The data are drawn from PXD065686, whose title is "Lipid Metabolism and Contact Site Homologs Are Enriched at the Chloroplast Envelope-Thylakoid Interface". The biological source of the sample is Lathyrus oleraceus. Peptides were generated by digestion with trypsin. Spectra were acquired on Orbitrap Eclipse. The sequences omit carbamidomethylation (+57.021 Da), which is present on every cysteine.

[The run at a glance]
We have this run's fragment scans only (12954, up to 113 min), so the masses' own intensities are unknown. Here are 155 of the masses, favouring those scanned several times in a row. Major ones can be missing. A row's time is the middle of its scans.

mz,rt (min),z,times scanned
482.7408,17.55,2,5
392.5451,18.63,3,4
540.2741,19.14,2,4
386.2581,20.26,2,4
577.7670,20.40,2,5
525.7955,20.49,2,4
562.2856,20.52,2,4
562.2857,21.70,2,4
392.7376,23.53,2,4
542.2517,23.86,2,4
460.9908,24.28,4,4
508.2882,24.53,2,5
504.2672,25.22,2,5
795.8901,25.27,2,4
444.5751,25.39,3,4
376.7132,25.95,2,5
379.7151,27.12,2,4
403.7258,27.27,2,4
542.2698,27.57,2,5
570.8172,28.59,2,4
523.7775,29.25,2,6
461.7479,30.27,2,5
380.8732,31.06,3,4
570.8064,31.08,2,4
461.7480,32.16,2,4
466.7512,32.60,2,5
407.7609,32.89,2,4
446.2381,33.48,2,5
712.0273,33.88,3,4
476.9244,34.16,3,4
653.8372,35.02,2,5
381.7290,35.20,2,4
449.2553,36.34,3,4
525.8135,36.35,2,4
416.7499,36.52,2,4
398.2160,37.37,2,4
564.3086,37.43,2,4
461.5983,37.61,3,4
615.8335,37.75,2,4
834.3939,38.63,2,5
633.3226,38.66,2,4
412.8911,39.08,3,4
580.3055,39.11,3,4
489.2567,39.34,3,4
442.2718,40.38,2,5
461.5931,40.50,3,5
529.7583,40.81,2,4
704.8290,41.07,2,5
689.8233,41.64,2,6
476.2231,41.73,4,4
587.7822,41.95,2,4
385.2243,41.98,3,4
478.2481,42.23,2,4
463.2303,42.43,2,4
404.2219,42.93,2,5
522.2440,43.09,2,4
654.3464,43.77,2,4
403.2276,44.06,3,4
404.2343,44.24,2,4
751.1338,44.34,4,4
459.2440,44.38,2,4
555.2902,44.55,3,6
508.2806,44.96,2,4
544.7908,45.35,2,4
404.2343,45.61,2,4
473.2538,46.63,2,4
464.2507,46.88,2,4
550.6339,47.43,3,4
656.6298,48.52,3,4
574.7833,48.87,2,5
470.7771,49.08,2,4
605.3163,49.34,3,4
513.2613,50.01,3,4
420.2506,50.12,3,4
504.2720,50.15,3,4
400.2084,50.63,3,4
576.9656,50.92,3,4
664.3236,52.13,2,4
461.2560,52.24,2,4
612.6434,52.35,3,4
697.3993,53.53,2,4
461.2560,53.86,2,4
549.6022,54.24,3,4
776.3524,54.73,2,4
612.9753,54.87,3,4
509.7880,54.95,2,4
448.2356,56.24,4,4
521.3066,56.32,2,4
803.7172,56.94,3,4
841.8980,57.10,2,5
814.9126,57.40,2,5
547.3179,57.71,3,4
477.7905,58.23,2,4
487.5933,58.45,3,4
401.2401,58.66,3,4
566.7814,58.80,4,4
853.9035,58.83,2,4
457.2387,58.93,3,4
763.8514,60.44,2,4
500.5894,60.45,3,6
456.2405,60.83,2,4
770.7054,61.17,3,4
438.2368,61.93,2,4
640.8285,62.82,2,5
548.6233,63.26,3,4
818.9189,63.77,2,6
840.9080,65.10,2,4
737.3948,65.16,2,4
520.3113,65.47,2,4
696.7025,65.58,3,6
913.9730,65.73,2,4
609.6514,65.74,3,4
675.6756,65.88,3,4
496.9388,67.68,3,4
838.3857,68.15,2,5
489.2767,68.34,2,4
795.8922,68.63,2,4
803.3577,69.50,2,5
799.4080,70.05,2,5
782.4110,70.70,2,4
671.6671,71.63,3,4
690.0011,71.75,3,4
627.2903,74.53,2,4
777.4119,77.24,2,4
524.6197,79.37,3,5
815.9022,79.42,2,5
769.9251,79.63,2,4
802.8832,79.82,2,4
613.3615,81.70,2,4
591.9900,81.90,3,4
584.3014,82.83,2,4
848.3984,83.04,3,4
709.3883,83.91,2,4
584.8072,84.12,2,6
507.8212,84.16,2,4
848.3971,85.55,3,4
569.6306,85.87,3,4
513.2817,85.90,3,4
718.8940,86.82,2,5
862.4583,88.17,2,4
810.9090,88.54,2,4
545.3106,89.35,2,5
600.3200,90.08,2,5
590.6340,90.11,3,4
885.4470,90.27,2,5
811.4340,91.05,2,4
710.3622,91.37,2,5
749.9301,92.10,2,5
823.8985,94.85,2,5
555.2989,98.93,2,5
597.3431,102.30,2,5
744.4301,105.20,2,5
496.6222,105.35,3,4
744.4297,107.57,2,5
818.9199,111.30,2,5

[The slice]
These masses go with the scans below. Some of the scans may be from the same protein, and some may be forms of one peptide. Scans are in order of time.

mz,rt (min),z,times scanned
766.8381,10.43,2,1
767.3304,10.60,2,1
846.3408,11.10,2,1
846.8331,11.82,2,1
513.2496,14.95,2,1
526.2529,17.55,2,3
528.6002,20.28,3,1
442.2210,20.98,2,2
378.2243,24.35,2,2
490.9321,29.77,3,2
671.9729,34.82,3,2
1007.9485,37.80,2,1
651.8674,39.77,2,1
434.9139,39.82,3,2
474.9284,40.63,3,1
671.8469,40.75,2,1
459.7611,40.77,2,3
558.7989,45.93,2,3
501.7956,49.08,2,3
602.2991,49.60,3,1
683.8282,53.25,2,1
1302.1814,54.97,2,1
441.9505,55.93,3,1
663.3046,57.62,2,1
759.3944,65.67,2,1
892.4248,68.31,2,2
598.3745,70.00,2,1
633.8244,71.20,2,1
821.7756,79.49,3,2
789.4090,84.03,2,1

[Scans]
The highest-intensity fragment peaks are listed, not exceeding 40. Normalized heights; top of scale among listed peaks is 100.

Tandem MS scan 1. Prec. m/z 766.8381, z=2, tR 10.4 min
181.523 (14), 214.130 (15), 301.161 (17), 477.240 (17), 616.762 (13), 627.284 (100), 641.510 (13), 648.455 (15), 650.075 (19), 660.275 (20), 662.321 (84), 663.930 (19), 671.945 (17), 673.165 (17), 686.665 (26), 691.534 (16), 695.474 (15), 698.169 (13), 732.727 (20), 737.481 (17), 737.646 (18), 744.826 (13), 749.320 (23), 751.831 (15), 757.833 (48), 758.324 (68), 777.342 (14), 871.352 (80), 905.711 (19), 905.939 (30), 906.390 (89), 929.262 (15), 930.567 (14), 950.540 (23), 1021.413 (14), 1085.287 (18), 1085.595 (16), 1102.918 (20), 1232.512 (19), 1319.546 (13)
Sequence: GRSPNDEDANGTGSR
Conf.: near certain
Protein: Uncharacterized protein (KIW84_064789, A0A9D4WFA7)
Matched peaks:
b6+ 627.284
y9+ 906.390
y7+ 662.321
b8+ 871.352
precursor-NH3++ 758.324
precursor-H2O++ 757.833
y13++ 660.275
y12+ 1232.512
y5+ 477.240
b3+ 301.161
b2+ 214.130
y10+ 1021.413
y8+ 777.342
y12++ 616.762
y13+ 1319.546

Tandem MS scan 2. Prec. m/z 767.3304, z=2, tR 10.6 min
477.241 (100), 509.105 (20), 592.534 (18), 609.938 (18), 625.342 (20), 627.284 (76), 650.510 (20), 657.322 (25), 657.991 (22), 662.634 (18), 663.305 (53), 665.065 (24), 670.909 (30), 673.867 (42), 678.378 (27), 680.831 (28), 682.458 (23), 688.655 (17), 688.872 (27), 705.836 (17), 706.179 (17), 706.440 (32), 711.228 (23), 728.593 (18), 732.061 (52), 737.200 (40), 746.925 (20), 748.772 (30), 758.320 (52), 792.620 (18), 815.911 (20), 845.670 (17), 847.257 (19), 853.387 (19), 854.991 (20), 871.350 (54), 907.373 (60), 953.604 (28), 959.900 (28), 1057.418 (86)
Against scan 1, this peptide measures about 0.98 Da heavier. Shared peaks include that scan's b6+, b8+ and y5+. Moved by the same mass: scan 1's y7+ to 663.305, y9+ to 907.373.
Sequence: GRSPNDEDAN(+0.98)GTGSR
Conf.: toss-up
Protein: Uncharacterized protein (KIW84_064789, A0A9D4WFA7), if the peptide is right
Matched peaks:
y5+ 477.241
b10+ 1057.418
b6+ 627.284
y9+ 907.373
b8+ 871.350
y7+ 663.305
precursor-H2O++ 758.320

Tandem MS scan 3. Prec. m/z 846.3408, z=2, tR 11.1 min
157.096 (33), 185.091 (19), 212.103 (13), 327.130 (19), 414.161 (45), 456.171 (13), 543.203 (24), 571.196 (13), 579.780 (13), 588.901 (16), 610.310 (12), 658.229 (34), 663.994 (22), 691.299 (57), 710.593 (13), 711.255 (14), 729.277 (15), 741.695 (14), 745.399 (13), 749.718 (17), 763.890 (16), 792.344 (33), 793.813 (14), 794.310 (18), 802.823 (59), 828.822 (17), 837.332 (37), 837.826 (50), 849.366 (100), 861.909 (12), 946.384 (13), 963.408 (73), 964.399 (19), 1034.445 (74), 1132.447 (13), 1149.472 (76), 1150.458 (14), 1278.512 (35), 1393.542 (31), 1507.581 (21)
Sequence: SPNDEDANGTGSRENE
Conf.: near certain
Protein: Uncharacterized protein (KIW84_064789, A0A9D4WFA7)
Matched peaks:
y8+ 849.366
y11+ 1149.472
y10+ 1034.445
y9+ 963.408
y15++ 802.823
y6+ 691.299
precursor-NH3++ 837.826
b4+ 414.161
precursor-H2O++ 837.332
y12+ 1278.512
b6+ 658.229
a2+ 157.096
y7+ 792.344
y13+ 1393.542
b5+ 543.203
y14+ 1507.581
PND internal 327.130
b2+ 185.091
y15-NH3++ 794.310
y15-H2O++ 793.813
b7-H2O+ 711.255
y9-NH3+ 946.384
y11-NH3+ 1132.447
PNDE internal 456.171
PN internal 212.103
PNDED internal 571.196

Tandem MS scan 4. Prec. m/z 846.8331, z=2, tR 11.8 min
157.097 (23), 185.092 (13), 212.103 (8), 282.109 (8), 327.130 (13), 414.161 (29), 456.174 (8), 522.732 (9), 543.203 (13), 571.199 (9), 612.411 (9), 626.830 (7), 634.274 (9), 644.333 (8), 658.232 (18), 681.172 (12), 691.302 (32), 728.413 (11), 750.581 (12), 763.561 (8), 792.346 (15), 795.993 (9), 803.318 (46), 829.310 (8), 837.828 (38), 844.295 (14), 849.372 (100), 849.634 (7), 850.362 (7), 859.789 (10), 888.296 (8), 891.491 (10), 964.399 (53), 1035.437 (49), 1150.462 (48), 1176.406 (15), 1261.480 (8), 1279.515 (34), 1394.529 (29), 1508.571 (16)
Against scan 3, the neutral mass is about 0.98 Da heavier. Shared peaks include that scan's b2+, b4+, b5+, b6+, y6+, y7+ and y8+. Shifted by that mass: scan 3's y9+ to 964.399, y10+ to 1035.437, y11+ to 1150.462, y12+ to 1279.515, y13+ to 1394.529.
Sequence: SPNDEDAN(+0.98)GTGSRENE
Conf.: near certain
Protein: Uncharacterized protein (KIW84_064789, A0A9D4WFA7)
Matched peaks:
y8+ 849.372
y9+ 964.399
y10+ 1035.437
y11+ 1150.462
y15++ 803.318
precursor-H2O++ 837.828
y12+ 1279.515
y6+ 691.302
y13+ 1394.529
b4+ 414.161
a2+ 157.097
b6+ 658.232
y14+ 1508.571
y7+ 792.346
b8+ 844.295
b2+ 185.092
b5+ 543.203
PND internal 327.130
y5+ 634.274
PNDED internal 571.199
PN internal 212.103
PNDE internal 456.174
y12-H2O+ 1261.480
b3-NH3+ 282.109

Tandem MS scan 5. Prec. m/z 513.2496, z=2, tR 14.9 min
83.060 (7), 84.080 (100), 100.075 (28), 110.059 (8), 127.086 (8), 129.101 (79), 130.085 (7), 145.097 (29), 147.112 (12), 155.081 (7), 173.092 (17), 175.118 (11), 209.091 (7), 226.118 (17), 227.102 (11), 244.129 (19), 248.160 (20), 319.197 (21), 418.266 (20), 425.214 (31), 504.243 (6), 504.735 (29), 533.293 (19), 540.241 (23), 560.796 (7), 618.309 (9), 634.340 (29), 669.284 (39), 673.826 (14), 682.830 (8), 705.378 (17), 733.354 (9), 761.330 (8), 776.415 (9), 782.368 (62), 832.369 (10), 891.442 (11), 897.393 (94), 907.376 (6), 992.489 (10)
Sequence: KDIEDSYR
Conf.: near certain
Protein: Protein TIC 100 (KIW84_057159, A0A9D4X3G5)
Matched peaks:
immonium K-NH3 84.080
y7+ 897.393
y6+ 782.368
y5+ 669.284
y3+ 425.214
precursor-NH3++ 504.735
y4+ 540.241
b2+ 244.129
b2-H2O+ 226.118
b2-NH3+ 227.102
y1+ 175.118
precursor-H2O++ 504.243

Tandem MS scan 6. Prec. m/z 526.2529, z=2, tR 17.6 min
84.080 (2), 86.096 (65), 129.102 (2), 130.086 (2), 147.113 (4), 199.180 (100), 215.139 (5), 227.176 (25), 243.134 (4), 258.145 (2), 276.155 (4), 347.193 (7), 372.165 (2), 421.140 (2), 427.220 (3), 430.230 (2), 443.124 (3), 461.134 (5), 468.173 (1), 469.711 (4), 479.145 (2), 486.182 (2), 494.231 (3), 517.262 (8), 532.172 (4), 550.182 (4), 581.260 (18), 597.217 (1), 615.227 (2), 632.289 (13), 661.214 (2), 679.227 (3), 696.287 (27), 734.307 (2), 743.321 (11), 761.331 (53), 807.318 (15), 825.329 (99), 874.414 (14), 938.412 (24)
Sequence: LLEDSM(+15.99)AEK
Conf.: near certain
Protein: Chaperone protein ClpC, chloroplastic (P35100)
Matched peaks:
a2+ 199.180
y7+ 825.329
immonium L/I 86.096
y7-CH4SO+ 761.331
y6+ 696.287
b2+ 227.176
y8+ 938.412
y5+ 581.260
y7-H2O+ 807.318
y8-CH4SO+ 874.414
y6-CH4SO+ 632.289
y5-CH4SO+ 517.262
y3+ 347.193
LE-CO internal 215.139
LE internal 243.134
y1+ 147.113
y2+ 276.155
y8++ 469.711
y4+ 494.231
y1-H2O+ 129.102
y2-H2O+ 258.145
y4-CH4SO+ 430.230
y1-NH3+ 130.086
DSM(+15.99)A internal 421.140
immonium K-NH3 84.080
EDSM(+15.99) internal 479.145

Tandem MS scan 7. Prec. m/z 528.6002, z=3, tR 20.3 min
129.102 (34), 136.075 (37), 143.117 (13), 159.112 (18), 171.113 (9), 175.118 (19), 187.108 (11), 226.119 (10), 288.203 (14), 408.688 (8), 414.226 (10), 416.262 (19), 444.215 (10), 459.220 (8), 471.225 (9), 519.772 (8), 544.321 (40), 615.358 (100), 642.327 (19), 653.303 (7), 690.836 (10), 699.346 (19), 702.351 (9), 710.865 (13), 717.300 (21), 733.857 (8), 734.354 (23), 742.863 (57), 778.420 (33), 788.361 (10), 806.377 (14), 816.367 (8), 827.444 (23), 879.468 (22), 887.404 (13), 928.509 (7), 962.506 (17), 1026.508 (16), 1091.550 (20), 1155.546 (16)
Sequence: VSNKEM(+15.99)TYAQQLR
Conf.: near certain
Protein: Uncharacterized protein (KIW84_070030, A0A9D4ZRL5)
Matched peaks:
y5+ 615.358
y12++ 742.863
y4+ 544.321
immonium Y 136.075
y6+ 778.420
y12-NH3++ 734.354
y7+ 879.468
y9-CH4SO+ 1091.550
y1+ 175.118
y11++ 699.346
y3+ 416.262
y10++ 642.327
a2+ 159.112
y8-CH4SO+ 962.506
y9+ 1155.546
y8+ 1026.508
b7+ 806.377
y2+ 288.203
y12-CH4SO++ 710.865
b2+ 187.108
b7-H2O+ 788.361
y11-NH3++ 690.836
SNKE internal 459.220
y12-H2O++ 733.857

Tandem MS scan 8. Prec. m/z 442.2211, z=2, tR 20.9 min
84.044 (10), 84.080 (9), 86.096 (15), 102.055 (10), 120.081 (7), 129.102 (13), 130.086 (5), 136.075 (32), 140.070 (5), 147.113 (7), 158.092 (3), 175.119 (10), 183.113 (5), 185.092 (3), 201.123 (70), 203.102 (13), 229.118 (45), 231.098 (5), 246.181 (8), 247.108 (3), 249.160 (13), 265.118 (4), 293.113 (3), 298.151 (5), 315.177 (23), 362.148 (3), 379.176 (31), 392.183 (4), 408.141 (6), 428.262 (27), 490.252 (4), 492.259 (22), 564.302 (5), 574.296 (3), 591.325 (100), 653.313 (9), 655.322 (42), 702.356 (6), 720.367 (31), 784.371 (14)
Sequence: VEYIGM(+15.99)R
Conf.: near certain
Protein: UOS1 (Q8S4X1)
Matched peaks:
y5-CH4SO+ 591.325
a2+ 201.123
b2+ 229.118
y5+ 655.322
immonium Y 136.075
y6-CH4SO+ 720.367
y3+ 379.176
y4-CH4SO+ 428.262
y3-CH4SO+ 315.177
y4+ 492.259
immonium L/I 86.096
y6+ 784.371
immonium E 102.055
immonium E-H2O 84.044
y1+ 175.119
EY-CO internal 265.118
b3+ 392.183
EY internal 293.113
y1-NH3+ 158.092
y3-NH3+ 362.148

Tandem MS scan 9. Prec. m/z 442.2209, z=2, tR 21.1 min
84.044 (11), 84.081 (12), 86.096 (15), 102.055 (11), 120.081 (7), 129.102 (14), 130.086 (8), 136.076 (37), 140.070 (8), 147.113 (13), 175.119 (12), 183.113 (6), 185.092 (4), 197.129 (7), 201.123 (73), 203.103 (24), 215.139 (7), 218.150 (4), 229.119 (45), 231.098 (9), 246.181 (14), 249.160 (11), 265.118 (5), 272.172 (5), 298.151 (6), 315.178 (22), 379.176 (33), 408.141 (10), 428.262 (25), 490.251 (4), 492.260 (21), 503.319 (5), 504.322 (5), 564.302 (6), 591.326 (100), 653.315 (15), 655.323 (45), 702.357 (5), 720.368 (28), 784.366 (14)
Same precursor as scan 8 and at about the same time. Shared peaks include scan 8's b2+, y1+, y3+, y4+, y5+ and y6+.
Sequence: VEYIGM(+15.99)R
Conf.: near certain
Protein: UOS1 (Q8S4X1)
Matched peaks:
y5-CH4SO+ 591.326
a2+ 201.123
y5+ 655.323
b2+ 229.119
immonium Y 136.076
y3+ 379.176
y6-CH4SO+ 720.368
y4-CH4SO+ 428.262
y3-CH4SO+ 315.178
y4+ 492.260
immonium L/I 86.096
y6+ 784.366
y1+ 175.119
immonium E 102.055
immonium E-H2O 84.044

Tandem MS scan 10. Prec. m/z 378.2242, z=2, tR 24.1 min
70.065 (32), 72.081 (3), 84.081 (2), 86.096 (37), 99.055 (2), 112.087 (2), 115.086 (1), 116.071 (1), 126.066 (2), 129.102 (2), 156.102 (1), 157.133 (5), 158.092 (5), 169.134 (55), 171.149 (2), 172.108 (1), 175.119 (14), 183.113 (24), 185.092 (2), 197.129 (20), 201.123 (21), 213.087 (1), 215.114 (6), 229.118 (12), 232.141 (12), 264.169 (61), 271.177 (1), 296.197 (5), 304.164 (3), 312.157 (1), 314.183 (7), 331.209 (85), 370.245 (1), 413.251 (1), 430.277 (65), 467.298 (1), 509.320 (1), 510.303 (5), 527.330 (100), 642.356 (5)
Sequence: LDPVVGR
Conf.: near certain
Protein: Chaperone protein ClpC, chloroplastic (P35100)
Matched peaks:
y5+ 527.330
y3+ 331.209
y4+ 430.277
y5++ 264.169
PV-CO internal 169.134
immonium L/I 86.096
immonium P 70.065
a2+ 201.123
PV internal 197.129
y1+ 175.119
y2+ 232.141
b2+ 229.118
y3-NH3+ 314.183
y2-NH3+ 215.114
y6+ 642.356
PVV internal 296.197
y1-NH3+ 158.092
y5-NH3+ 510.303
immonium V 72.081
DP-CO internal 185.092
immonium R-NH3 112.087
DPV internal 312.157
y4-NH3+ 413.251
DP internal 213.087

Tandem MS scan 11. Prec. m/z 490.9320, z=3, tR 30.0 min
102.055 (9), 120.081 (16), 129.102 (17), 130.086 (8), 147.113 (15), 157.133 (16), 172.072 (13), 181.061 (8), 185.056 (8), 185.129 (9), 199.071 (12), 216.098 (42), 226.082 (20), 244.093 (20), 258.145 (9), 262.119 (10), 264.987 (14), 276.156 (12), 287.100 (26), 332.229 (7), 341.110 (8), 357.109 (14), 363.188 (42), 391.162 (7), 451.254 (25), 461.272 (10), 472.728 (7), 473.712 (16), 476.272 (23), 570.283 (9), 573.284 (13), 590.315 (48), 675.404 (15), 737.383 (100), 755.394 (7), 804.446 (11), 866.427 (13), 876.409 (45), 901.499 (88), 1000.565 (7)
Sequence: IANGDVPETIEGKK
Conf.: near certain
Protein: Chaperone protein ClpC, chloroplastic (P35100)
Matched peaks:
y8+ 901.499
NGD internal 287.100
y8++ 451.254
y1-H2O+ 129.102
a2+ 157.133
y6+ 675.404
y1+ 147.113
y7+ 804.446
y4+ 461.272
immonium E 102.055
b2+ 185.129
b6+ 570.283
y1-NH3+ 130.086
y3+ 332.229
y9+ 1000.565
Likely also present: NEFNLSEK/2 at m/z 490.74, with b2+ 244.093, y2+ 276.156, y3+ 363.188, b3+ 391.162, y4+ 476.272, y5+ 590.315, y6+ 737.383, y7+ 866.427

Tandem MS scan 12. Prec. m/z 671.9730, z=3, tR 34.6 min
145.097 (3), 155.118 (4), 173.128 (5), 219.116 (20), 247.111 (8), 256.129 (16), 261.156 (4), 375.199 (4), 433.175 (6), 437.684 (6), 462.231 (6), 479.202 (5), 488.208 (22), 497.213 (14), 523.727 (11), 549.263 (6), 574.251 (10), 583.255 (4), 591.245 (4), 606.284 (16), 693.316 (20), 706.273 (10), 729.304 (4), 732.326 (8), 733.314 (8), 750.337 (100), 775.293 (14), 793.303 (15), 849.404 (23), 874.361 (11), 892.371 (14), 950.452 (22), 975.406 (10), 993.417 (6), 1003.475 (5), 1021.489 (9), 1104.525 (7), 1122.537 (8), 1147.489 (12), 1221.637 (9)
Sequence: M(+15.99)VGESADSVTATVGSGSSNNK
Conf.: near certain
Protein: Chaperone protein ClpC, chloroplastic (P35100)
Matched peaks:
y8+ 750.337
y9+ 849.404
y10+ 950.452
y7+ 693.316
a2+ 219.116
y6+ 606.284
b8+ 793.303
b8-H2O+ 775.293
b9+ 892.371
b12-H2O+ 1147.489
b9-H2O+ 874.361
b10-H2O+ 975.406
b7+ 706.273
y11+ 1021.489
y12+ 1122.537
b2+ 247.111
y8-H2O+ 732.326
y8-NH3+ 733.314
y12-H2O+ 1104.525
y4+ 462.231
b4+ 433.175
b10+ 993.417
y5+ 549.263
y11-H2O+ 1003.475
y3+ 375.199
y2+ 261.156
b6+ 591.245
b8-CH4SO+ 729.304

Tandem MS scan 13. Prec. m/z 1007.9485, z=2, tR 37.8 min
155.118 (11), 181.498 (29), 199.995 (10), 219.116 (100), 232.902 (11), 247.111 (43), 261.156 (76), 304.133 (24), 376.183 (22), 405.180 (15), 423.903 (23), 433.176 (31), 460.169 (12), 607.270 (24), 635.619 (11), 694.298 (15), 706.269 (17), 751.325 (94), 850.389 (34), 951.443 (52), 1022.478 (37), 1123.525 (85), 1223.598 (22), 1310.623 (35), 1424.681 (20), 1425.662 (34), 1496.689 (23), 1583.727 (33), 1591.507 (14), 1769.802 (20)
Against scan 12, the neutral mass is about 0.99 Da heavier. Recurring here: scan 12's b2+, b4+, b7+ and y2+. Moved by the same mass: that scan's y3+ to 376.183, y6+ to 607.270, y7+ to 694.298, y8+ to 751.325, y9+ to 850.389.
Sequence: M(+15.99)VGESADSVTATVGSGSSN(+0.98)NK
Conf.: very likely
Protein: Chaperone protein ClpC, chloroplastic (P35100)
Matched peaks:
a2+ 219.116
y8+ 751.325
y12+ 1123.525
y2+ 261.156
y10+ 951.443
b2+ 247.111
y11+ 1022.478
y9+ 850.389
b4+ 433.176
y6+ 607.270
b3+ 304.133
y3+ 376.183
b7+ 706.269
y7+ 694.298
a4+ 405.180

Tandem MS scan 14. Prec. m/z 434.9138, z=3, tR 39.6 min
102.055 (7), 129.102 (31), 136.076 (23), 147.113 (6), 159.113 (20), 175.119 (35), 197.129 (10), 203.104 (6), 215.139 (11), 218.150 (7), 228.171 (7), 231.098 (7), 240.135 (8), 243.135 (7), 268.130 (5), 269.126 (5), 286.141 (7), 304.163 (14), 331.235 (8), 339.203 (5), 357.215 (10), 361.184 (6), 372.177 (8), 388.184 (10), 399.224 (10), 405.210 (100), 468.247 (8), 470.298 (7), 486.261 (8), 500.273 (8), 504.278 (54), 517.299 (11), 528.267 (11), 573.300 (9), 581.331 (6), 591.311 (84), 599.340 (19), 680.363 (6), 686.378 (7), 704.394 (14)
Sequence: VKEIELSVTER
Conf.: near certain
Protein: a variant or close relative of Chaperone protein ClpC, chloroplastic (P35100)
Matched peaks:
y3+ 405.210
y5+ 591.311
y4+ 504.278
y1+ 175.119
b5+ 599.340
y6+ 704.394
y2+ 304.163
EI-CO internal 215.139
y3-NH3+ 388.184
b3+ 357.215
y5-H2O+ 573.300
EIE internal 372.177
KEIE internal 500.273
y6-H2O+ 686.378
EI internal 243.135
TE internal 231.098
b2+ 228.171
immonium E 102.055
b4+ 470.298
b5-H2O+ 581.331
TE-CO internal 203.104
b3-H2O+ 339.203

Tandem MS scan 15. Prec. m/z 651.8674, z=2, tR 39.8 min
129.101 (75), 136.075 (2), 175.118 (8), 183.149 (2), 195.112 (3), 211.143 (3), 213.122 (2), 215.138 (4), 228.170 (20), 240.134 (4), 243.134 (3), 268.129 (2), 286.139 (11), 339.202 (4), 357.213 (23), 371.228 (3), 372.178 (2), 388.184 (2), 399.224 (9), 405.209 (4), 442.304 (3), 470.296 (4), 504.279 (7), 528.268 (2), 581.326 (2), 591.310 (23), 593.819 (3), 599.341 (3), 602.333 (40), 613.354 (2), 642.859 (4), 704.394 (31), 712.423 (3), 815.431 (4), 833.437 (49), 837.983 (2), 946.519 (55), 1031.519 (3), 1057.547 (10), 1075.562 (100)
The same neutral mass as scan 14, in a different charge state and at about the same time. Recurring here: scan 14's b3+, b4+, b5+, y1+, y3+, y4+, y5+ and y6+.
Sequence: VKEIELSVTER
Conf.: near certain
Protein: a variant or close relative of Chaperone protein ClpC, chloroplastic (P35100)
Matched peaks:
y9+ 1075.562
y8+ 946.519
y7+ 833.437
y10++ 602.333
y6+ 704.394
y5+ 591.310
b3+ 357.213
b2+ 228.170
y9-H2O+ 1057.547
y1+ 175.118
y4+ 504.279
precursor-H2O++ 642.859
y3+ 405.209
b4+ 470.296
b3-H2O+ 339.202
y7-H2O+ 815.431
EI-CO internal 215.138
b5+ 599.341
KEI internal 371.228
b6+ 712.423
b2-NH3+ 211.143
a4+ 442.304
y10-NH3++ 593.819
EI internal 243.134
y3-NH3+ 388.184
b5-H2O+ 581.326
EIE internal 372.178

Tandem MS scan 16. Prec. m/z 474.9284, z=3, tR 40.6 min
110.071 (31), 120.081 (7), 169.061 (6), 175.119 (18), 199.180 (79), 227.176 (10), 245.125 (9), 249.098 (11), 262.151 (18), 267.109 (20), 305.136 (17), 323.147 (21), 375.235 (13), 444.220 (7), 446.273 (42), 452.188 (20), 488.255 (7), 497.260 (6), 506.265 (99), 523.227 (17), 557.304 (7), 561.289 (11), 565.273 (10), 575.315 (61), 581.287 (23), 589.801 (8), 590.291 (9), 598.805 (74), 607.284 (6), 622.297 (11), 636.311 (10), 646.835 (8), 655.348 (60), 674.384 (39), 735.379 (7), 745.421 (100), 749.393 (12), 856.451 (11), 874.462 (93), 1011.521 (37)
Sequence: IIGQHEAVEAISR
Conf.: near certain
Protein: a variant or close relative of Chaperone protein ClpC, chloroplastic (P35100)
Matched peaks:
y7+ 745.421
y9++ 506.265
y8+ 874.462
a2+ 199.180
y11++ 598.805
y5+ 575.315
y12++ 655.348
y4+ 446.273
y6+ 674.384
y9+ 1011.521
immonium H 110.071
GQH internal 323.147
HE internal 267.109
GQHE internal 452.188
y1+ 175.119
y2+ 262.151
y3+ 375.235
b7+ 749.393
y8-H2O+ 856.451
y10-H2O++ 561.289
HE-H2O internal 249.098
b2+ 227.176
y2-NH3+ 245.125
y11-NH3++ 590.291
y11-H2O++ 589.801
y12-NH3++ 646.835
y5-H2O+ 557.304
y9-H2O++ 497.260

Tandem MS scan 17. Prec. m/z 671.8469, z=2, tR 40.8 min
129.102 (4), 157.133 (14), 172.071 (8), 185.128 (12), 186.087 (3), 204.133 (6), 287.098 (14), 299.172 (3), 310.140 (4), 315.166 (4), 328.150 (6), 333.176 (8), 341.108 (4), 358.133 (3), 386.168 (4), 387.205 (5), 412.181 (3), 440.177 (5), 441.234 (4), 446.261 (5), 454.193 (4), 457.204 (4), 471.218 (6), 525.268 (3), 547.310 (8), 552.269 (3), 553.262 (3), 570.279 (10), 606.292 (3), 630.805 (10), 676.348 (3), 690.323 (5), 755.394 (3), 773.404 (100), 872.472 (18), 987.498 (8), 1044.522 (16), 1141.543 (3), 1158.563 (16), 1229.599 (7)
Compared with scan 11, the neutral mass is about 128.09 Da lighter. Recurring here: that scan's b2+. Shifted by that mass: scan 11's y3+ to 204.133 (y2+ here), y4+ to 333.176 (y3+ here), y6+ to 547.310 (y5+ here), y7+ to 676.348 (y6+ here), y8+ to 773.404 (y7+ here).
Sequence: IANGDVPETIEGK
Conf.: near certain
Protein: Chaperone protein ClpC, chloroplastic (P35100)
Matched peaks:
y7+ 773.404
y8+ 872.472
y11+ 1158.563
y10+ 1044.522
NGD internal 287.098
a2+ 157.133
b2+ 185.128
PETIE internal 570.279
NG internal 172.071
y9+ 987.498
y3+ 333.176
y5+ 547.310
y12+ 1229.599
y2+ 204.133
PET internal 328.150
b5+ 471.218
y4+ 446.261
y7++ 387.205
y3-H2O+ 315.166
NGDV internal 386.168
b5-NH3+ 454.193
y1-H2O+ 129.102
PET-H2O internal 310.140
PETI internal 441.234
y6+ 676.348
b6-NH3+ 553.262
y7-H2O+ 755.394
y12-H2O++ 606.292
AN internal 186.087
b3+ 299.172
ANGD internal 358.133
y11-NH3+ 1141.543

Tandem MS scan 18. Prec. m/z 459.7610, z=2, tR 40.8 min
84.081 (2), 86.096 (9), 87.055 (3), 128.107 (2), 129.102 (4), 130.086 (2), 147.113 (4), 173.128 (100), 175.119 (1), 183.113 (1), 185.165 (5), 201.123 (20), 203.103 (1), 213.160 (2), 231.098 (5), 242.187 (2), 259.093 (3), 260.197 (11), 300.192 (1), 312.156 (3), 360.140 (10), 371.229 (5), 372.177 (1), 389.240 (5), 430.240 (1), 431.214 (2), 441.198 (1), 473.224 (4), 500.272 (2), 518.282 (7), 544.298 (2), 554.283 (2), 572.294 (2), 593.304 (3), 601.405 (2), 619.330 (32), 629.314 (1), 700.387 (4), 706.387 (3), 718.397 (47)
Sequence: SLVTEELK
Conf.: near certain
Protein: Chaperone protein ClpC, chloroplastic (P35100)
Matched peaks:
a2+ 173.128
y6+ 718.397
y5+ 619.330
b2+ 201.123
y2+ 260.197
TEE internal 360.140
immonium L/I 86.096
y4+ 518.282
LV-CO internal 185.165
y3+ 389.240
y3-H2O+ 371.229
TE internal 231.098
y1+ 147.113
TEEL internal 473.224
y1-H2O+ 129.102
y6-H2O+ 700.387
EE internal 259.093
y4-H2O+ 500.272
y1-NH3+ 130.086
immonium K-NH3 84.081
LV internal 213.160
y2-H2O+ 242.187
EEL internal 372.177
TE-CO internal 203.103
b2-H2O+ 183.113
b3+ 300.192

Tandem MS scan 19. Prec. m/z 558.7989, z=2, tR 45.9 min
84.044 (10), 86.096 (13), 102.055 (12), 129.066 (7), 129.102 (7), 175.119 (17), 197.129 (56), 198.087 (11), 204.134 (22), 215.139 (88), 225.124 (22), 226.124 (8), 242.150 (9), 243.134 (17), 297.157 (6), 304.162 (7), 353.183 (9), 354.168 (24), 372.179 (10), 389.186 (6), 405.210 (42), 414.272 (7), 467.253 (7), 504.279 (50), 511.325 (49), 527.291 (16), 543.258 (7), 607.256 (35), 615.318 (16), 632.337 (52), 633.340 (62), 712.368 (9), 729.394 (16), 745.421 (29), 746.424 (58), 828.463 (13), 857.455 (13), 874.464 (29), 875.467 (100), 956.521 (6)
Sequence: EIELQVTER
Conf.: near certain
Protein: Chaperone protein ClpC, chloroplastic (P35100)
Matched peaks:
a2+ 215.139
y5+ 632.337
y4+ 504.279
y3+ 405.210
y7+ 874.464
y6+ 745.421
b3-H2O+ 354.168
b2-H2O+ 225.124
b2+ 243.134
y1+ 175.119
immonium L/I 86.096
a1+ 102.055
b3+ 372.179
immonium E-H2O 84.044
LQ internal 242.150
y2+ 304.162
b4-H2O+ 467.253

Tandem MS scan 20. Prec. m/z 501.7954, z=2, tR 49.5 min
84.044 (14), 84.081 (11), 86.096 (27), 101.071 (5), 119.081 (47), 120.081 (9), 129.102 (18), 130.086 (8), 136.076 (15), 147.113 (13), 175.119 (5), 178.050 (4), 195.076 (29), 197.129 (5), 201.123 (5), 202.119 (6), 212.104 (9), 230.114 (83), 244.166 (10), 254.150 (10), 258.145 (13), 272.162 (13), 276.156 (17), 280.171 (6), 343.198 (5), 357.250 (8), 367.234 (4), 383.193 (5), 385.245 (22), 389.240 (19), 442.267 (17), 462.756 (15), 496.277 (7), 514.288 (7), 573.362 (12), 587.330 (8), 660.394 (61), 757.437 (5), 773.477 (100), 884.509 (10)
Sequence: TQISALIEK
Conf.: near certain
Protein: a variant or close relative of Chaperone protein ClpC, chloroplastic (P35100)
Matched peaks:
y7+ 773.477
b2+ 230.114
y6+ 660.394
immonium L/I 86.096
ISAL internal 385.245
y3+ 389.240
y1-H2O+ 129.102
y8-H2O++ 442.267
y2+ 276.156
immonium E-H2O 84.044
ISA internal 272.162
y2-H2O+ 258.145
y1+ 147.113
y5+ 573.362
immonium K-NH3 84.081
y8-NH3+ 884.509
ISA-H2O internal 254.150
b2-H2O+ 212.104
y1-NH3+ 130.086
a2+ 202.119
immonium Q 101.071
IS internal 201.123
b3+ 343.198

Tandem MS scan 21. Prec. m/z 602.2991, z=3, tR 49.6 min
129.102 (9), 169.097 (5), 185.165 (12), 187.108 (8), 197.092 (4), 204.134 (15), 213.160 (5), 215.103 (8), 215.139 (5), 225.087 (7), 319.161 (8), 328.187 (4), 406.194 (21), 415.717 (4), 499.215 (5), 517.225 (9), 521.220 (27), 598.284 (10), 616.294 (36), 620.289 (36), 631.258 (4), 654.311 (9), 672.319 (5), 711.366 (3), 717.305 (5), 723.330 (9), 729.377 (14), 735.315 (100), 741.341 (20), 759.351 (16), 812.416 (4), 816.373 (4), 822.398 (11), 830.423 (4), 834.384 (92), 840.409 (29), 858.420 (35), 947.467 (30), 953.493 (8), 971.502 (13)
Sequence: EIKEGDSVIVDVDSDGK
Conf.: near certain
Protein: Chaperone protein ClpC, chloroplastic (P35100)
Matched peaks:
y7+ 735.315
y8+ 834.384
y6+ 620.289
y12-NH3++ 616.294
b8+ 858.420
y9+ 947.467
b8-H2O+ 840.409
y5+ 521.220
y4+ 406.194
b7-H2O+ 741.341
b7+ 759.351
y2+ 204.134
b9+ 971.502
VI-CO internal 185.165
b6-H2O+ 654.311
y1-H2O+ 129.102
y2-NH3+ 187.108
y3+ 319.161
b9-H2O+ 953.493
VD internal 215.103
a2+ 215.139
y7-H2O+ 717.305
b6+ 672.319
VI internal 213.160
y8-H2O+ 816.373
a8+ 830.423
IVD internal 328.187

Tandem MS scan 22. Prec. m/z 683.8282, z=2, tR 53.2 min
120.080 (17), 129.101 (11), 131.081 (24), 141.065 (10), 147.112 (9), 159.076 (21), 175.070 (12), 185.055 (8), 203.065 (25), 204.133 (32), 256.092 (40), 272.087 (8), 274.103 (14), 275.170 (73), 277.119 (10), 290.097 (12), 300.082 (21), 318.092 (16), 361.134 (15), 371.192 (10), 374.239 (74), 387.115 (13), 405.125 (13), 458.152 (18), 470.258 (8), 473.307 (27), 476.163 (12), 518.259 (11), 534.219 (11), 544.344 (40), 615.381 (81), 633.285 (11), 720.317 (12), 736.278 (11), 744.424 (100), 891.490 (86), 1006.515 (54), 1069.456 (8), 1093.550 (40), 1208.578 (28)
Sequence: ASDSDFEAAVVAGK
Conf.: near certain
Protein: Delta-aminolevulinic acid dehydratase, chloroplastic (HEMB, P30124)
Matched peaks:
y8+ 744.424
y9+ 891.490
y7+ 615.381
y4+ 374.239
y3+ 275.170
y10+ 1006.515
y6+ 544.344
b3-H2O+ 256.092
y11+ 1093.550
y2+ 204.133
y12+ 1208.578
y5+ 473.307
SD internal 203.065
a2+ 131.081
DSD-H2O internal 300.082
b2+ 159.076
b5-H2O+ 458.152
immonium F 120.080
DSD internal 318.092
b4+ 361.134
b3+ 274.103
SDSD internal 405.125
b5+ 476.163
SD-CO internal 175.070
SDS internal 290.097
y1-H2O+ 129.101
b2-H2O+ 141.065
FE internal 277.119
EAAV internal 371.192
y1+ 147.112
SDS-H2O internal 272.087
SD-H2O internal 185.055

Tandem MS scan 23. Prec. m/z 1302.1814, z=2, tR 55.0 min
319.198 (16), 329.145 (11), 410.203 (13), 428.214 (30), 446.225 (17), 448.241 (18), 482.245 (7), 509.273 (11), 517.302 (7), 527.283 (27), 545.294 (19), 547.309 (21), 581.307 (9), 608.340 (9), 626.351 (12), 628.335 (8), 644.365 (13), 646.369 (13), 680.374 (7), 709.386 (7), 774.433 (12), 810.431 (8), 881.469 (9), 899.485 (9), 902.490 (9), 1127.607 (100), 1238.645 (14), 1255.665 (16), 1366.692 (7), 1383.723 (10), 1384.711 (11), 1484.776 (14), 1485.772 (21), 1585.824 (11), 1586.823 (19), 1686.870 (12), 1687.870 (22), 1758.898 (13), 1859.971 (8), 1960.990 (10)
Sequence: STGTVVVTTATTTQQPQQQVVETAK
Conf.: near certain
Protein: Uncharacterized protein (KIW84_064789, A0A9D4WFA7)
Matched peaks:
y10+ 1127.607
b5-H2O+ 428.214
b6-H2O+ 527.283
y15+ 13C 1687.870
y5+ 547.309
y13+ 13C 1485.772
b6+ 545.294
y14+ 13C 1586.823
y4+ 448.241
b5+ 446.225
y3+ 319.198
y11+ 1255.665
y11-NH3+ 1238.645
y13+ 1484.776
b7+ 644.365
y7+ 774.433
b7-H2O+ 626.351
y15+ 1686.870
b4-H2O+ 329.145
y14+ 1585.824
y12+ 1383.723
b10-H2O+ 899.485
PQQQV internal 581.307
y8+ 902.490
y12-NH3+ 1366.692
PQQQVV internal 680.374
a6+ 517.302

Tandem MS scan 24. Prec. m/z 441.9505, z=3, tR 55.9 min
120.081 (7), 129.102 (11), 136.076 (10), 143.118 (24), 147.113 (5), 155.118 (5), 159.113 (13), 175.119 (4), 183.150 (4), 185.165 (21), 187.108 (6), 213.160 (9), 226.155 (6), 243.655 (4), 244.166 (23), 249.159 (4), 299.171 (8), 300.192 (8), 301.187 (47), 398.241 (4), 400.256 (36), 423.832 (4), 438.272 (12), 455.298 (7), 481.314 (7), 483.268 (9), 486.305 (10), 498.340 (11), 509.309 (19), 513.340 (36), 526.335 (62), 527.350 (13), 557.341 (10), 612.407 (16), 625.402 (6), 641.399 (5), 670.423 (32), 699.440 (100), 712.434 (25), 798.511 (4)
Sequence: KVINAVSVIVGPK
Conf.: near certain
Protein: UOS1 (Q8S4X1)
Matched peaks:
y7+ 699.440
b5+ 526.335
y3+ 301.187
y5+ 513.340
y4+ 400.256
b7+ 712.434
y2+ 244.166
VI-CO internal 185.165
b5-NH3+ 509.309
y6+ 612.407
VS-CO internal 159.113
b4-NH3+ 438.272
a5+ 498.340
y1-H2O+ 129.102
VI internal 213.160
INA internal 299.171
SVI internal 300.192
b4+ 455.298
VS internal 187.108
b6+ 625.402
y2-H2O+ 226.155
y1+ 147.113
y8+ 798.511
VINA internal 398.241

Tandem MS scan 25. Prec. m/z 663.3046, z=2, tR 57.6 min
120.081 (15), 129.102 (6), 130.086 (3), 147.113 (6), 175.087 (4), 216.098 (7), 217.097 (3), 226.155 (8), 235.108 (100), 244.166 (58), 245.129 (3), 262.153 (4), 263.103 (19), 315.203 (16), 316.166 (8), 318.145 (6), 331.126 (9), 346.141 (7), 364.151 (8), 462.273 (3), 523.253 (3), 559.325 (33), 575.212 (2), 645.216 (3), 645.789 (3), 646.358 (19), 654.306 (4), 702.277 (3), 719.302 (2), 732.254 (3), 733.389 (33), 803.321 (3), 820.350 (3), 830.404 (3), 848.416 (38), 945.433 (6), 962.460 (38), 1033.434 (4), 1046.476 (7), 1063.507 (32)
Sequence: DFTNDSSPFAPK
Conf.: near certain
Protein: K(+) efflux antiporter 2 (KIW84_033671, A0A9D4XWH9)
Matched peaks:
a2+ 235.108
y2+ 244.166
y9+ 962.460
y8+ 848.416
y5+ 559.325
y7+ 733.389
y10+ 1063.507
y6+ 646.358
b2+ 263.103
y3+ 315.203
immonium F 120.081
TND internal 331.126
y2-H2O+ 226.155
b3+ 364.151
PFA internal 316.166
y10-NH3+ 1046.476
TN internal 216.098
b3-H2O+ 346.141
y1-H2O+ 129.102
y1+ 147.113
y9-NH3+ 945.433
precursor-H2O++ 654.306
PF internal 245.129
y4+ 462.273
y8-H2O+ 830.404
y1-NH3+ 130.086
y10-H2O++ 523.253
b5-H2O+ 575.212

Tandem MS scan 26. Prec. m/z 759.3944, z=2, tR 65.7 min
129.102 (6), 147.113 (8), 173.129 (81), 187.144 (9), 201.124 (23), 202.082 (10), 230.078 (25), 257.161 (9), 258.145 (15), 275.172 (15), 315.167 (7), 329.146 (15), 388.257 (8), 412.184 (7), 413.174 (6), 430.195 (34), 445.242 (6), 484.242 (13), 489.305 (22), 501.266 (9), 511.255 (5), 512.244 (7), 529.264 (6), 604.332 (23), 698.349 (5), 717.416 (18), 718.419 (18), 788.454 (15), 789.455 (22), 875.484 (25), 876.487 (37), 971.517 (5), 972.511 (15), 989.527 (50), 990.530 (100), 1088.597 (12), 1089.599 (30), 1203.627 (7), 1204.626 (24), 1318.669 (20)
Sequence: SLNDVNSALDTIQK
Conf.: near certain
Protein: K(+) efflux antiporter 2 (KIW84_033671, A0A9D4XWH9)
Matched peaks:
a2+ 173.129
y9+ 989.527
b4+ 430.195
y8+ 875.484
ND internal 230.078
b2+ 201.124
y5+ 604.332
y4+ 489.305
y6+ 717.416
y9-NH3+ 972.511
y7+ 788.454
NDV internal 329.146
y2+ 275.172
y2-NH3+ 258.145
y10+ 1088.597
NS internal 202.082
a5+ 501.266
y2-H2O+ 257.161
y3+ 388.257
y1+ 147.113
y11+ 1203.627
b4-H2O+ 412.184
b3+ 315.167
b5+ 529.264
y1-H2O+ 129.102
y9-H2O+ 971.517
b5-H2O+ 511.255

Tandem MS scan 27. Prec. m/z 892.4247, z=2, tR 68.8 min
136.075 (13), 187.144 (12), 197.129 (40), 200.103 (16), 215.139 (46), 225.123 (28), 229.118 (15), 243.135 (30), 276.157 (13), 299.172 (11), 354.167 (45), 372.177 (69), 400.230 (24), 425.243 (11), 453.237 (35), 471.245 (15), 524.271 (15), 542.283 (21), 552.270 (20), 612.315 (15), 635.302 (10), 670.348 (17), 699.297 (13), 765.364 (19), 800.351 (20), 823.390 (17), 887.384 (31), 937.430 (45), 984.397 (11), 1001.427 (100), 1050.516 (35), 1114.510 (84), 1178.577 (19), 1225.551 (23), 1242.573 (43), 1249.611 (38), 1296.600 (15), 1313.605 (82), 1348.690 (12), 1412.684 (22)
Sequence: ELEVAQINSTM(+15.99)FEEK
Conf.: near certain
Protein: K(+) efflux antiporter 2 (KIW84_033671, A0A9D4XWH9)
Matched peaks:
y8+ 1001.427
y9+ 1114.510
y11+ 1313.605
b3+ 372.177
a2+ 215.139
b3-H2O+ 354.167
y8-CH4SO+ 937.430
y10+ 1242.573
y11-CH4SO+ 1249.611
b4-H2O+ 453.237
y9-CH4SO+ 1050.516
y7+ 887.384
b2+ 243.135
b2-H2O+ 225.123
y10-NH3+ 1225.551
y12+ 1412.684
b5+ 542.283
y4+ 552.270
y6+ 800.351
y10-CH4SO+ 1178.577
y7-CH4SO+ 823.390
b6+ 670.348
AQ internal 200.103
EV internal 229.118
b4+ 471.245
b5-H2O+ 524.271
y5+ 699.297
y2+ 276.157
y8-NH3+ 984.397
VAQ internal 299.172
y5-CH4SO+ 635.302

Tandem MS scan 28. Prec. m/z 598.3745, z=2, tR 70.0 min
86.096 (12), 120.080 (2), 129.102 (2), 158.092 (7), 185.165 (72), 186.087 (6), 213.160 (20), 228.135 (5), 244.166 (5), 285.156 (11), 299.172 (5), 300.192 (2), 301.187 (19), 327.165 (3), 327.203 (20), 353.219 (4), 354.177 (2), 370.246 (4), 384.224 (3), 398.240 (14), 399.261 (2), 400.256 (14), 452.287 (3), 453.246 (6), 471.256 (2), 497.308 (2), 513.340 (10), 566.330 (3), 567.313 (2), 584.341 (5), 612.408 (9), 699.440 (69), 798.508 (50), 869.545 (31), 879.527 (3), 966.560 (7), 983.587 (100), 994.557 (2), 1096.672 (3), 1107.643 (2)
Against scan 24, this peptide measures about 128.10 Da lighter. Shared peaks include that scan's y2+, y3+, y4+, y5+, y6+, y7+ and y8+. Moved by the same mass: scan 24's b4+ to 327.203 (b3+ here), b5+ to 398.240 (b4+ here), b6+ to 497.308 (b5+ here), b7+ to 584.341 (b6+ here).
Sequence: VINAVSVIVGPK
Conf.: near certain
Protein: UOS1 (Q8S4X1)
Matched peaks:
y10+ 983.587
a2+ 185.165
y7+ 699.440
y8+ 798.508
y9+ 869.545
b3+ 327.203
b2+ 213.160
y3+ 301.187
b4+ 398.240
y4+ 400.256
immonium L/I 86.096
NAV internal 285.156
y5+ 513.340
y6+ 612.408
NA-CO internal 158.092
y10-NH3+ 966.560
NA internal 186.087
y2+ 244.166
INA internal 299.172
b6+ 584.341
IN internal 228.135
a4+ 370.246
b6-H2O+ 566.330
y11+ 1096.672
VSVI internal 399.261
b5+ 497.308
y1-H2O+ 129.102
b6-NH3+ 567.313
SVI internal 300.192

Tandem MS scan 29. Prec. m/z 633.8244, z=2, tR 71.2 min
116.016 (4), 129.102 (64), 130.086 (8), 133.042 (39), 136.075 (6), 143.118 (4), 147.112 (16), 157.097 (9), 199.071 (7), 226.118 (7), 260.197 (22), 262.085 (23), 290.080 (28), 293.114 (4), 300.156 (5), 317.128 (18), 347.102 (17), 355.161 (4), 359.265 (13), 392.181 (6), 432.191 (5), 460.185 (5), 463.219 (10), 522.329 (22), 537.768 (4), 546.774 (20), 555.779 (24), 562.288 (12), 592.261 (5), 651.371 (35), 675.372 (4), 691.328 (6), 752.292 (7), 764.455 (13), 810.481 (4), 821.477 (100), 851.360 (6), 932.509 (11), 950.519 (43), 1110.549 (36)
Sequence: GVCEGIEYVLK
Conf.: near certain
Protein: peptidylprolyl isomerase (KIW84_070097, A0A9D4ZTX9)
Matched peaks:
y7+ 821.477
a2+ 129.102
y8+ 950.519
immonium C(cam) 133.042
y9+ 1110.549
y5+ 651.371
CE internal 290.080
y9++ 555.779
CE-CO internal 262.085
y2+ 260.197
y4+ 522.329
y9-H2O++ 546.774
b3+ 317.128
CEG internal 347.102
y1+ 147.112
y6+ 764.455
y3+ 359.265
y8-H2O+ 932.509
GIEY internal 463.219
b2+ 157.097
y1-NH3+ 130.086
EYV internal 392.181
immonium Y 136.075
CEGI internal 460.185
EGI internal 300.156
EY internal 293.114

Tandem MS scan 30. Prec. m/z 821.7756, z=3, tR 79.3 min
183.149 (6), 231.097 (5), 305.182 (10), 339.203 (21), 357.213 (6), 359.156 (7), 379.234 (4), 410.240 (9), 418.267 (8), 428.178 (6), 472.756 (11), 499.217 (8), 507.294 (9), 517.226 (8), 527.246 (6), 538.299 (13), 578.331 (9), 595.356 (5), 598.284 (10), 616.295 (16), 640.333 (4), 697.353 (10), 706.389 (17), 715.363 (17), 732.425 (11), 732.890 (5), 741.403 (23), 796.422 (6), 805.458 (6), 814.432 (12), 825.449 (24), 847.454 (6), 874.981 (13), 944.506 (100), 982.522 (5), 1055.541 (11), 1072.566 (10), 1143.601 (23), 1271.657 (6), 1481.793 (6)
Sequence: TEQSAVVVPAPLQAQPDSQVLSAK
Conf.: near certain
Protein: Uncharacterized protein (KIW84_064789, A0A9D4WFA7)
Matched peaks:
y9+ 944.506
y16++ 825.449
y14++ 741.403
y11+ 1143.601
PLQ internal 339.203
b7+ 715.363
b6+ 616.295
y17++ 874.981
PLQAQ internal 538.299
b8+ 814.432
y9++ 472.756
y10-NH3+ 1055.541
y7+ 732.425
y3+ 305.182
b6-H2O+ 598.284
b7-H2O+ 697.353
y10+ 1072.566
PAPLQ internal 507.294
APLQ internal 410.240
PAPLQA internal 578.331
b5-H2O+ 499.217
b5+ 517.226
y4+ 418.267
b3+ 359.156
y12+ 1271.657
SAVV internal 357.213
PDSQV internal 527.246
b4-H2O+ 428.178
y8+ 847.454
y14+ 1481.793
b8-H2O+ 796.422
y14-NH3++ 732.890
b10+ 982.522
b2+ 231.097
PAPL internal 379.234
PDSQVL internal 640.333

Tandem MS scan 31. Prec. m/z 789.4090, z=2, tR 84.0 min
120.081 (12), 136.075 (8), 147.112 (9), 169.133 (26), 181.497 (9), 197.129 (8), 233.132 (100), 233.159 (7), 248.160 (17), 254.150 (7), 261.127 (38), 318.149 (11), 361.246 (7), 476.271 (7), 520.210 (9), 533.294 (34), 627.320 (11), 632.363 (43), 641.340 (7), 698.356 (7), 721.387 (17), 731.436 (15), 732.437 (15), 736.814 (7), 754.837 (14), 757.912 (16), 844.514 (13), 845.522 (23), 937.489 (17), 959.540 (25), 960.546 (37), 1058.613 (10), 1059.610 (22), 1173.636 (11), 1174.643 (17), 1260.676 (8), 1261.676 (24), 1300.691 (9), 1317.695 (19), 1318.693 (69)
Sequence: M(+15.99)LGSDVDLVVGDITK
Conf.: near certain
Protein: UOS1 (Q8S4X1)
Matched peaks:
a2+ 233.132
y6+ 632.363
b2+ 261.127
y5+ 533.294
y9+ 959.540
y13+ 1317.695
y2+ 248.160
y7+ 731.436
y8+ 844.514
y11+ 1173.636
b3+ 318.149
y10+ 1058.613
y1+ 147.112
b5+ 520.210
b2-CH4SO+ 197.129
y12+ 1260.676
y4+ 476.271
b3-CH4SO+ 254.150
y3+ 361.246

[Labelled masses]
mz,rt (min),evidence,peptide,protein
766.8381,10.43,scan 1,GRSPNDEDANGTGSR,Uncharacterized protein (A0A9D4WFA7)
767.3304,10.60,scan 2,GRSPNDEDAN(+0.98)GTGSR (uncertain),"Uncharacterized protein (A0A9D4WFA7), if the peptide is right"
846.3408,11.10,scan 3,SPNDEDANGTGSRENE,Uncharacterized protein (A0A9D4WFA7)
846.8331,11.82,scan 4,SPNDEDAN(+0.98)GTGSRENE,Uncharacterized protein (A0A9D4WFA7)
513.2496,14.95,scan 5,KDIEDSYR,Protein TIC 100 (A0A9D4X3G5)
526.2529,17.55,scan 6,LLEDSM(+15.99)AEK,"Chaperone protein ClpC, chloroplastic (P35100)"
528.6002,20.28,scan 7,VSNKEM(+15.99)TYAQQLR,Uncharacterized protein (A0A9D4ZRL5)
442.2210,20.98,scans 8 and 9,VEYIGM(+15.99)R,UOS1 (Q8S4X1)
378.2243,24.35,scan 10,LDPVVGR,"Chaperone protein ClpC, chloroplastic (P35100)"
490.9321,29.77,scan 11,IANGDVPETIEGKK,"Chaperone protein ClpC, chloroplastic (P35100)"
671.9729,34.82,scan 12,M(+15.99)VGESADSVTATVGSGSSNNK,"Chaperone protein ClpC, chloroplastic (P35100)"
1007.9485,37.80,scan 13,M(+15.99)VGESADSVTATVGSGSSN(+0.98)NK,"Chaperone protein ClpC, chloroplastic (P35100)"
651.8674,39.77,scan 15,VKEIELSVTER,"a variant or close relative of Chaperone protein ClpC, chloroplastic (P35100)"
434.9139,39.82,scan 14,VKEIELSVTER,"a variant or close relative of Chaperone protein ClpC, chloroplastic (P35100)"
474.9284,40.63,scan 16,IIGQHEAVEAISR,"a variant or close relative of Chaperone protein ClpC, chloroplastic (P35100)"
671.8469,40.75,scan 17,IANGDVPETIEGK,"Chaperone protein ClpC, chloroplastic (P35100)"
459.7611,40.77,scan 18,SLVTEELK,"Chaperone protein ClpC, chloroplastic (P35100)"
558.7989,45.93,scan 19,EIELQVTER,"Chaperone protein ClpC, chloroplastic (P35100)"
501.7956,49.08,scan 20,TQISALIEK,"a variant or close relative of Chaperone protein ClpC, chloroplastic (P35100)"
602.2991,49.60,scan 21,EIKEGDSVIVDVDSDGK,"Chaperone protein ClpC, chloroplastic (P35100)"
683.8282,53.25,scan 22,ASDSDFEAAVVAGK,HEMB
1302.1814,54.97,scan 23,STGTVVVTTATTTQQPQQQVVETAK,Uncharacterized protein (A0A9D4WFA7)
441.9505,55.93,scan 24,KVINAVSVIVGPK,UOS1 (Q8S4X1)
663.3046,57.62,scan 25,DFTNDSSPFAPK,K(+) efflux antiporter 2 (A0A9D4XWH9)
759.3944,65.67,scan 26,SLNDVNSALDTIQK,K(+) efflux antiporter 2 (A0A9D4XWH9)
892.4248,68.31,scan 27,ELEVAQINSTM(+15.99)FEEK,K(+) efflux antiporter 2 (A0A9D4XWH9)
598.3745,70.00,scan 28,VINAVSVIVGPK,UOS1 (Q8S4X1)
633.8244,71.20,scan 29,GVCEGIEYVLK,peptidylprolyl isomerase (A0A9D4ZTX9)
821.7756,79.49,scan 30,TEQSAVVVPAPLQAQPDSQVLSAK,Uncharacterized protein (A0A9D4WFA7)
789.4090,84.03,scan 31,M(+15.99)LGSDVDLVVGDITK,UOS1 (Q8S4X1)

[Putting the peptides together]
- Scans 1, 3, 4, 23 and 30: 4 peptides of Uncharacterized protein (KIW84_064789, A0A9D4WFA7). These scans cover residues 31-55, 102-125 and 158-175 of its 175 residues. Scan 2 may belong here too.
- Scans 6, 10, 11, 12, 13, 14, 15, 16, 17, 18, 19, 20 and 21: 11 peptides of Chaperone protein ClpC, chloroplastic (P35100) or of its close relatives.
- Scans 8, 9, 24, 28 and 31: 4 peptides of UOS1 (Q8S4X1). These scans cover residues 186-200, 214-226 and 255-261 of its 620 residues.
- Scans 25, 26 and 27: 3 peptides of K(+) efflux antiporter 2 (KIW84_033671, A0A9D4XWH9). These scans cover residues 176-190, 208-221 and 463-474 of its 1199 residues.